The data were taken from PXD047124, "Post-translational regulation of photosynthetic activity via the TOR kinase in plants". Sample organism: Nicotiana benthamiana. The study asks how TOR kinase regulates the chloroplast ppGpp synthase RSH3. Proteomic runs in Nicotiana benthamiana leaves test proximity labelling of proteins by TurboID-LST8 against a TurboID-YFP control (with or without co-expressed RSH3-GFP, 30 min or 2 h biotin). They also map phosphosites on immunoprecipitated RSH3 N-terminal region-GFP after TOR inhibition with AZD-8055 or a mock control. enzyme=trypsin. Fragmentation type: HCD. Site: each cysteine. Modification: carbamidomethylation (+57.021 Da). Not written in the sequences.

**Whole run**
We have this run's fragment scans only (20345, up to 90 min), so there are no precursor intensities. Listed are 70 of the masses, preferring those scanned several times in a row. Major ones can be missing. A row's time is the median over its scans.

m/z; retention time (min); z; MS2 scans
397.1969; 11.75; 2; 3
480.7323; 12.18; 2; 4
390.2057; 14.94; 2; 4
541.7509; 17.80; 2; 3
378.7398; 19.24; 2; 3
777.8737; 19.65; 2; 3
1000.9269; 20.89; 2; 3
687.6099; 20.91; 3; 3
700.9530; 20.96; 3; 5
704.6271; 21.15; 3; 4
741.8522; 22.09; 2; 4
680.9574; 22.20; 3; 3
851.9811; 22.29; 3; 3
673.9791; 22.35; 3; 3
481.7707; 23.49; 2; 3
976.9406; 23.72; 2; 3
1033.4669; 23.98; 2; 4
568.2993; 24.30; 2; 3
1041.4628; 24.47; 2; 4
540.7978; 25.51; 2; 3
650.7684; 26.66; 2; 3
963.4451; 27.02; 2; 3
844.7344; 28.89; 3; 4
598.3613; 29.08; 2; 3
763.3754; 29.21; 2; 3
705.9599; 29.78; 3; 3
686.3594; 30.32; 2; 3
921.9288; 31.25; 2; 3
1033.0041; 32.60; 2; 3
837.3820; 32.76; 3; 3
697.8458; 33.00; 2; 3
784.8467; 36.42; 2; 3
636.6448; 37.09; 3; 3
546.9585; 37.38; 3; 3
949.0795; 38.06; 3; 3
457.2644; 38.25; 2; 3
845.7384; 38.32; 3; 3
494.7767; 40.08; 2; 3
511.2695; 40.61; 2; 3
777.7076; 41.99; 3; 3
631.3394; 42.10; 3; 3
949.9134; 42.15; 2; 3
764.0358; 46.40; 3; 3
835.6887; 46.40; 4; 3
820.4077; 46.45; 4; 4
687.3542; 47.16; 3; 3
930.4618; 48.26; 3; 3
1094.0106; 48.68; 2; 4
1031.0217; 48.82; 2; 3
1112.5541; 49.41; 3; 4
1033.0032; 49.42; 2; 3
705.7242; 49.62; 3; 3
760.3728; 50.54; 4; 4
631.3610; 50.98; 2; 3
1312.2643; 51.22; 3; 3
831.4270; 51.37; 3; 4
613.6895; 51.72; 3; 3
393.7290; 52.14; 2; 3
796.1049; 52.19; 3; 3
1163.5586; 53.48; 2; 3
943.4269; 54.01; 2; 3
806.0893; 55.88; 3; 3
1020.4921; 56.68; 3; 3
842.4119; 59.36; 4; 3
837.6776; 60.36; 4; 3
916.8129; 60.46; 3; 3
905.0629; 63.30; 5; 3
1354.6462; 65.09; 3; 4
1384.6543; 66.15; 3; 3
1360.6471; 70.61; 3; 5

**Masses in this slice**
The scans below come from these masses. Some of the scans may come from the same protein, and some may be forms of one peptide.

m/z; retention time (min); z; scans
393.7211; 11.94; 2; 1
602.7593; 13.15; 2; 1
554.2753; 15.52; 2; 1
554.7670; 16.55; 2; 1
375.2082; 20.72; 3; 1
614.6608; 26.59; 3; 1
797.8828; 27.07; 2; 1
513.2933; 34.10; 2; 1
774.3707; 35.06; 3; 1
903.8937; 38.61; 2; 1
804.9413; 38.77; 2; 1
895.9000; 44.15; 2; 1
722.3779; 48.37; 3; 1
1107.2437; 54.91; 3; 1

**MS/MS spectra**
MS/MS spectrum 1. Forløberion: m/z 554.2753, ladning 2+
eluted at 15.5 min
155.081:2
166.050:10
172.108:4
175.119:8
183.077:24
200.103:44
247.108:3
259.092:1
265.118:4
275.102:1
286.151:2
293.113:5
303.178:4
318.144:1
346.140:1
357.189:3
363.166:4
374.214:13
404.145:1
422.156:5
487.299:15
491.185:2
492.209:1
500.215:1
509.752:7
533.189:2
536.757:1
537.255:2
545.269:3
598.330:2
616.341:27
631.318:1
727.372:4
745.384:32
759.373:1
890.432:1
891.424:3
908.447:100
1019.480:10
Best hit: AQYEEIAQR
Estimated probability: 0.99
What each peak is: 172.108 a2+, 175.119 y1+, 183.077 b2-NH3+, 200.103 b2+, 259.092 int EE, 265.118 int YE-CO, 275.102 int YE-H2O, 286.151 y2-NH3+, 293.113 int YE, 303.178 y2+, 346.140 b3-NH3+, 357.189 y3-NH3+, 363.166 b3+, 374.214 y3+, 404.145 int YEE-H2O, 422.156 int YEE, 487.299 y4+, 492.209 b4+, 509.752 y8-H2O++, 545.269 prec-H2O++, 598.330 y5-H2O+, 616.341 y5+, 727.372 y6-H2O+, 745.384 y6+, 890.432 y7-H2O+, 891.424 y7-NH3+, 908.447 y7+, 1019.480 y8-NH3+

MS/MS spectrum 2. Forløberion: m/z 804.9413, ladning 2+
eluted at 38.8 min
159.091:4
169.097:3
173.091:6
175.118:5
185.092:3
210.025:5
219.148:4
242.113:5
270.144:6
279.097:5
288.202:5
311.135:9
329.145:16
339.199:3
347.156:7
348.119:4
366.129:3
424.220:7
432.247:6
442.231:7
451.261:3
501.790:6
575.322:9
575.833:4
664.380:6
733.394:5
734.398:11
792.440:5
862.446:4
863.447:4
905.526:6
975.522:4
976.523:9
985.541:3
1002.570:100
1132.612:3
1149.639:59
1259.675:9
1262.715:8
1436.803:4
Best hit: ATSSIFPLQNVYIR
Estimated probability: 0.99
What each peak is: 173.091 b2+, 175.118 y1+, 242.113 b3-H2O+, 288.202 y2+, 329.145 b4-H2O+, 339.199 int PLQ, 347.156 b4+, 442.231 b5-H2O+, 451.261 y3+, 501.790 y8++, 575.322 y9++, 664.380 y5+, 792.440 y6+, 905.526 y7+, 985.541 y8-NH3+, 1002.570 y8+, 1132.612 y9-NH3+, 1149.639 y9+, 1262.715 y10+, 1436.803 y12+

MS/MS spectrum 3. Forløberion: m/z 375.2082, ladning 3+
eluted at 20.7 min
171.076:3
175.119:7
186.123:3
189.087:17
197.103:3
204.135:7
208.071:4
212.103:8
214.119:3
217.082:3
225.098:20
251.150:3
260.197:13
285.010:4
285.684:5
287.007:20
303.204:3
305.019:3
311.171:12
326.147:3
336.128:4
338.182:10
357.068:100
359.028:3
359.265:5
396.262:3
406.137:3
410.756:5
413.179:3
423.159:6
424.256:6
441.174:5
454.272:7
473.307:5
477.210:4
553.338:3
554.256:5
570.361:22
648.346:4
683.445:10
Best hit: DTSHLPNVLK
Estimated probability: 0.50
Close rivals: DTSHIPNVLK (prob. 0.50)
What each peak is, assuming the first: 189.087 a2+, 217.082 b2+, 260.197 y2+, 285.684 y5++, 311.171 int PNV, 326.147 int TSH, 338.182 int SHL, 359.265 y3+, 410.756 y7++, 413.179 a4+, 423.159 b4-H2O+, 424.256 int LPNV, 441.174 b4+, 454.272 y8++, 473.307 y4+, 553.338 y5-NH3+, 554.256 b5+, 570.361 y5+, 683.445 y6+

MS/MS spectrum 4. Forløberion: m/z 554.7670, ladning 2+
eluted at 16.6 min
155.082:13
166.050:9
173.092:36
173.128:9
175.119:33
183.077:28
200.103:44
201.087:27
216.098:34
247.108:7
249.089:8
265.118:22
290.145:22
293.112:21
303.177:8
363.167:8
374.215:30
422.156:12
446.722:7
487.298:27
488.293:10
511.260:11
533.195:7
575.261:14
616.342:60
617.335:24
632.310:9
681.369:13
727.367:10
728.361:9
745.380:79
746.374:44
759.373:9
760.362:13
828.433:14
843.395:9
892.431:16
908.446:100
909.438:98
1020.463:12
Best hit: AQ[Deamidated]YEEIAQR
Estimated probability: 0.25
Close rivals: AQYEEIAQR as its M+1 isotope (prob. 0.20); another sequence or form (prob. 0.55)
What each peak is, assuming the first: 173.092 a2+, 175.119 y1+, 183.077 b2-H2O+, 200.103 int AQ, 201.087 b2+, 265.118 int Q[Deamidated]Y-CO, 293.112 int Q[Deamidated]Y, 303.177 y2+, 374.215 y3+, 422.156 int Q[Deamidated]YE, 487.298 y4+, 616.342 y5+, 727.367 y6-H2O+, 728.361 y6-NH3+, 745.380 y6+, 908.446 y7+, 1020.463 y8-NH3+

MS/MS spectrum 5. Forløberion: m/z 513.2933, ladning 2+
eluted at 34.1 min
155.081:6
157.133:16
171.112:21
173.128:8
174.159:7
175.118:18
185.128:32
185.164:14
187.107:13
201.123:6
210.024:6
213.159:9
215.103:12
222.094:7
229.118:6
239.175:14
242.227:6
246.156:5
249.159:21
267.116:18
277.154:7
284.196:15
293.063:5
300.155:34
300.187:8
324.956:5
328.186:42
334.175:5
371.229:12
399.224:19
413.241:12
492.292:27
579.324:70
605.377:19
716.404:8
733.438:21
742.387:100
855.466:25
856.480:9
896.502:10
Best hit: GLIYSFVAR
Estimated probability: 0.99
What each peak is: 171.112 b2+, 175.118 y1+, 246.156 y2+, 249.159 int IY-CO, 277.154 int IY, 284.196 b3+, 334.175 int SFV, 492.292 y4+, 579.324 y5+, 742.387 y6+, 855.466 y7+

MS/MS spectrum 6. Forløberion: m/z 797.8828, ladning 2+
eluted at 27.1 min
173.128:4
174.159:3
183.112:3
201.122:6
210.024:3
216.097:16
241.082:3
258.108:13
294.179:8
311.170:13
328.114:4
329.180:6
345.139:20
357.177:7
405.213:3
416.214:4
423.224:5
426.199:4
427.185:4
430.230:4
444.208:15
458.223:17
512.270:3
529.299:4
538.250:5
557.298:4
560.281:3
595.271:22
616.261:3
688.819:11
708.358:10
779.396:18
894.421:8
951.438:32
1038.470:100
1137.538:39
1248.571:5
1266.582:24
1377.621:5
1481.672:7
Best hit: ISQEVSGDALGDEFK
Estimated probability: 0.99
What each peak is: 173.128 a2+, 183.112 b2-H2O+, 201.122 b2+, 216.097 int SQ, 258.108 int QE, 294.179 y2+, 311.170 b3-H2O+, 329.180 b3+, 345.139 int SQE, 357.177 int QEV, 405.213 y3-H2O+, 423.224 y3+, 430.230 a4+, 444.208 int SQEV, 458.223 b4+, 529.299 a5+, 538.250 y4+, 557.298 b5+, 595.271 y5+, 688.819 y13-H2O++, 708.358 y6+, 779.396 y7+, 894.421 y8+, 951.438 y9+, 1038.470 y10+, 1137.538 y11+, 1248.571 y12-H2O+, 1266.582 y12+, 1377.621 y13-NH3+, 1481.672 y14+

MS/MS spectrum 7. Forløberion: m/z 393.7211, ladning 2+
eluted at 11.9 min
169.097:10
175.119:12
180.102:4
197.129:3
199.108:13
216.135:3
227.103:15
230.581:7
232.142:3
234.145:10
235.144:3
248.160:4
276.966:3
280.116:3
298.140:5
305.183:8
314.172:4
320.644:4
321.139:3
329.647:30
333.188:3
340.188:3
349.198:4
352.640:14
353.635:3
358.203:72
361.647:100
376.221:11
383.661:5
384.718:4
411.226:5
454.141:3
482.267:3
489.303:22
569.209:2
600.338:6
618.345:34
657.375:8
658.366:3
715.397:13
Best hit: APELAASK
Estimated probability: 0.99
What each peak is: 169.097 b2+, 180.102 y4-NH3++, 199.108 int PE-CO, 216.135 y2-H2O+, 227.103 int PE, 234.145 y2+, 298.140 b3+, 305.183 y3+, 314.172 int ELA, 340.188 int PEL, 349.198 y7-H2O++, 358.203 y7++, 376.221 y4+, 384.718 prec-H2O++, 411.226 b4+, 489.303 y5+, 600.338 y6-H2O+, 618.345 y6+, 715.397 y7+

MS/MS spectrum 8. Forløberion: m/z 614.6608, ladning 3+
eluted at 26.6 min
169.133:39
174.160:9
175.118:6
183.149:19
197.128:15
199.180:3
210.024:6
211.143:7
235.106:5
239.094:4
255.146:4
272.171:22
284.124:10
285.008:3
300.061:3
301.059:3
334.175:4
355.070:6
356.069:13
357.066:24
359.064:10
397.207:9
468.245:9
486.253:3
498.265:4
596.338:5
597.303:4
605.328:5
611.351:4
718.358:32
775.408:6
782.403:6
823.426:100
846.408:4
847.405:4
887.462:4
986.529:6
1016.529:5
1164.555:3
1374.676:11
Best hit: EGITEGVKNISVTETHK
Estimated probability: 0.20
Close rivals: HGYKHSIPVVDFSTPR as its M+2 isotope (prob. 0.15); another sequence or form (prob. 0.65)
What each peak is, assuming the first: 597.303 y5-H2O+, 605.328 b12-H2O++

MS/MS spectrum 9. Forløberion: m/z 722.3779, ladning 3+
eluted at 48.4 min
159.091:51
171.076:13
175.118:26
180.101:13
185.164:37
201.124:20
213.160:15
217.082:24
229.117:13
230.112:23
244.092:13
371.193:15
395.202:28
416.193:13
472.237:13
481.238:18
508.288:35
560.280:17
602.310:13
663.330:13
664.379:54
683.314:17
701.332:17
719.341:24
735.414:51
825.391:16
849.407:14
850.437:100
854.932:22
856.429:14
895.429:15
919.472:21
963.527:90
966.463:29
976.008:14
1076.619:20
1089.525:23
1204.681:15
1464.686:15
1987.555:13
Best hit: LM[Oxidation]TQAGTIEQILDAGVLGYR
Estimated probability: 0.99
What each peak is: 175.118 y1+, 185.164 int VL-CO, 201.124 int LD-CO, 213.160 int VL, 229.117 int LD, 230.112 int TQ, 244.092 int DAG, 371.193 int IEQ, 395.202 y3+, 472.237 int TIEQ, 508.288 y4+, 664.379 y6+, 701.332 b7-H2O+, 719.341 b7+, 735.414 y7+, 850.437 y8+, 963.527 y9+, 1076.619 y10+, 1089.525 b10+, 1204.681 y11+

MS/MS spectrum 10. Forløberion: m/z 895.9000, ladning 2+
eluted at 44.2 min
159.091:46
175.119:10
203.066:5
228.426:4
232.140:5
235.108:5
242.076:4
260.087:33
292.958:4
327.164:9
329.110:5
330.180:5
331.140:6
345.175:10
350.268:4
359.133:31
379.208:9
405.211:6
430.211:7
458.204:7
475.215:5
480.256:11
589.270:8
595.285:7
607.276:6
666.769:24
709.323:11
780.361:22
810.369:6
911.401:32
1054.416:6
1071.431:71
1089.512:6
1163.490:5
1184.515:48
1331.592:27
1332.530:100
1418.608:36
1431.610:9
Best hit: SDGLSFLCMANDTFGR
Estimated probability: 0.99
What each peak is: 175.119 y1+, 203.066 b2+, 232.140 y2+, 235.108 int SF, 242.076 b3-H2O+, 260.087 b3+, 379.208 y3+, 405.211 int GLSF, 480.256 y4+, 595.285 y5+, 607.276 b6+, 709.323 y6+, 780.361 y7+, 911.401 y8+, 1054.416 y9-NH3+, 1071.431 y9+, 1184.515 y10+, 1331.592 y11+, 1418.608 y12+

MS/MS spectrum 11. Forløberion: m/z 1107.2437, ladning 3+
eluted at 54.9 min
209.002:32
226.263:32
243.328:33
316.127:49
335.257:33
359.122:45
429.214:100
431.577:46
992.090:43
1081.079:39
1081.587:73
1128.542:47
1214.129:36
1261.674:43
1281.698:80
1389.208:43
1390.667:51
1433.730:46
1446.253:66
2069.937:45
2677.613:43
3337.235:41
Best hit: WELLQQM[Oxidation]NVGTRPINLEPIFQ[Deamidated]GYIDSLK
Estimated probability: 0.35
Close rivals: WELLQQM[Oxidation]NVGTRPINLEPIFQGYIDSLK as its M+1 isotope (prob. 0.10); WELLQQM[Oxidation]NVGTRPIN[Deamidated]LEPIFQGYIDSLK (prob. 0.05); another sequence or form (prob. 0.50)
What each peak is, assuming the first: 316.127 b2+, 429.214 b3+, 1081.587 y19++, 1261.674 y22++, 1281.698 y11+, 1446.253 y25++

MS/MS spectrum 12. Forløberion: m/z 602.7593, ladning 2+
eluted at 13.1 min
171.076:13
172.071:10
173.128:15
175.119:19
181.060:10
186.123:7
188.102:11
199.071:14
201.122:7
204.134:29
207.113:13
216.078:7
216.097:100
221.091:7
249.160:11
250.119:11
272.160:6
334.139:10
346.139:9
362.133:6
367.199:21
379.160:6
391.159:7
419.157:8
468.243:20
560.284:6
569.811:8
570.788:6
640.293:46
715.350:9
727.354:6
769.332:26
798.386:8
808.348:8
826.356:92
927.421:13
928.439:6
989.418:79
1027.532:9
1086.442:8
Best hit: TNYGEGDTYGK
Estimated probability: 0.99
What each peak is: 186.123 y2-H2O+, 188.102 a2+, 199.071 b2-NH3+, 204.134 y2+, 216.097 b2+, 221.091 int YG, 362.133 b3-NH3+, 367.199 y3+, 379.160 b3+, 419.157 b4-NH3+, 468.243 y4+, 640.293 y6+, 769.332 y7+, 808.348 y8-H2O+, 826.356 y8+, 989.418 y9+, 1086.442 y10-NH3+

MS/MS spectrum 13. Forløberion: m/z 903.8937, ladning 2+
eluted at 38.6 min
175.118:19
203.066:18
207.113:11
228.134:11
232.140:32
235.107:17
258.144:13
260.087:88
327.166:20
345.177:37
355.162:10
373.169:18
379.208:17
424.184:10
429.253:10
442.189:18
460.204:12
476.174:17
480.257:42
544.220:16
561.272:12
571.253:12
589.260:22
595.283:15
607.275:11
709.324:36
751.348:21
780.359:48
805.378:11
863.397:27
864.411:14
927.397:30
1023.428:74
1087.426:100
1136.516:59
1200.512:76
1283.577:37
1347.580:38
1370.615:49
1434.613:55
Relative to scan 10, this peptide measures about 15.99 Da heavier. Recurring here: that scan's b6+, y1+, y2+, y3+, y4+, y5+, y6+ and y7+. Shifted by that mass: scan 10's y8+ to 927.397, y9+ to 1087.426, y10+ to 1200.512, y11+ to 1347.580, y12+ to 1434.613.
Best hit: SDGLSFLCM[Oxidation]ANDTFGR
Estimated probability: 0.99
What each peak is: 175.118 y1+, 203.066 b2+, 207.113 int SF-CO, 232.140 y2+, 235.107 int SF, 258.144 int GLS, 260.087 b3+, 345.177 a4+, 355.162 b4-H2O+, 373.169 b4+, 379.208 y3+, 442.189 b5-H2O+, 460.204 b5+, 480.257 y4+, 544.220 y9++, 589.260 b6-H2O+, 595.283 y5+, 607.275 b6+, 709.324 y6+, 780.359 y7+, 863.397 y8-CH4SO+, 927.397 y8+, 1023.428 y9-CH4SO+, 1087.426 y9+, 1136.516 y10-CH4SO+, 1200.512 y10+, 1283.577 y11-CH4SO+, 1347.580 y11+, 1370.615 y12-CH4SO+, 1434.613 y12+

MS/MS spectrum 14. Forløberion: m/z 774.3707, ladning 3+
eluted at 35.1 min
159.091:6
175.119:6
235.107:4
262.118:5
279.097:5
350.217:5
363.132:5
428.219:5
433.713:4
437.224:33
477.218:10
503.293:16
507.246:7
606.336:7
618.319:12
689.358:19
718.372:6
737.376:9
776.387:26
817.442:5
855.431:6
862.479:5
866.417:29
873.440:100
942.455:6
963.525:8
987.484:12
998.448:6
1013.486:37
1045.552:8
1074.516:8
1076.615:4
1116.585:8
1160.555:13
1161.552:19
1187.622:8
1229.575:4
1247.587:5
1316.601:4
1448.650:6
Best hit: VLHQQMEFFSSNPSADTLNR
Estimated probability: 0.99
What each peak is: 175.119 y1+, 235.107 int FS, 350.217 b3+, 428.219 y8-H2O++, 433.713 b7++, 437.224 y8++, 503.293 y4+, 507.246 b8++, 606.336 b5+, 618.319 y5+, 689.358 y6+, 737.376 b6+, 776.387 y7+, 855.431 y8-H2O+, 866.417 b7+, 873.440 y8+, 987.484 y9+, 1013.486 b8+, 1074.516 y10+, 1160.555 b9+, 1161.552 y11+, 1229.575 b10-H2O+, 1247.587 b10+, 1316.601 b11-H2O+, 1448.650 b12+

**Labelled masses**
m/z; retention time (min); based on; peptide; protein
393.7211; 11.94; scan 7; APELAASK; Probable LRR receptor-like serine/threonine-protein kinase At4g20940 isoform X1 (A0A1U7YQU7)
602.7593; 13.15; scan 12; TNYGEGDTYGK; Stress protein DDR48-like (A0A1U7V0I2)
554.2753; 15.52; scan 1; AQYEEIAQR; KRT2 of Homo sapiens (or a close relative), a contaminant
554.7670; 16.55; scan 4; AQ[Deamidated]YEEIAQR (only a guess); KRT2 of Homo sapiens (or a close relative), a contaminant, if the peptide is right
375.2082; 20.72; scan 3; DTSHLPNVLK (I or L uncertain); Lipid phosphate phosphatase gamma, chloroplastic (A0A1U7XGD9)
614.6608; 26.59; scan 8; EGITEGVKNISVTETHK (only a guess); -
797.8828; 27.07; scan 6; ISQEVSGDALGDEFK; 40S ribosomal protein S6 (A0A1U7WRW2)
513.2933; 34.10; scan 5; GLIYSFVAR; Vesicle-associated membrane protein 727 (A0A1U7W3T1)
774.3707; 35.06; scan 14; VLHQQMEFFSSNPSADTLNR; Vesicle-associated membrane protein 714 isoform X1 (A0A1U7XR09)
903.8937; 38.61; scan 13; SDGLSFLCM[Oxidation]ANDTFGR; Vesicle-associated membrane protein 714 isoform X1 (A0A1U7XR09)
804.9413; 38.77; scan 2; ATSSIFPLQNVYIR; cyc07
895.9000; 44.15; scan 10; SDGLSFLCMANDTFGR; Vesicle-associated membrane protein 714 isoform X1 (A0A1U7XR09)
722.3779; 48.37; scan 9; LM[Oxidation]TQAGTIEQILDAGVLGYR; Probable LRR receptor-like serine/threonine-protein kinase At4g20940 isoform X1 (A0A1U7YQU7)
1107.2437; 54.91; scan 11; WELLQQM[Oxidation]NVGTRPINLEPIFQ[Deamidated]GYIDSLK (only a guess); KRT2 of Homo sapiens (or a close relative), a contaminant, if the peptide is right

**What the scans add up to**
- Scans 7 and 9: 2 peptides of Probable LRR receptor-like serine/threonine-protein kinase At4g20940 isoform X1 (LOC104247322, A0A1U7YQU7, Nicotiana sylvestris). These scans cover residues 931-958 of its 1061 residues.
- Scans 10, 13 and 14: 2 peptides of Vesicle-associated membrane protein 714 isoform X1 (LOC104237012, A0A1U7XR09, Nicotiana sylvestris). These scans cover residues 58-73 and 110-129 of its 220 residues.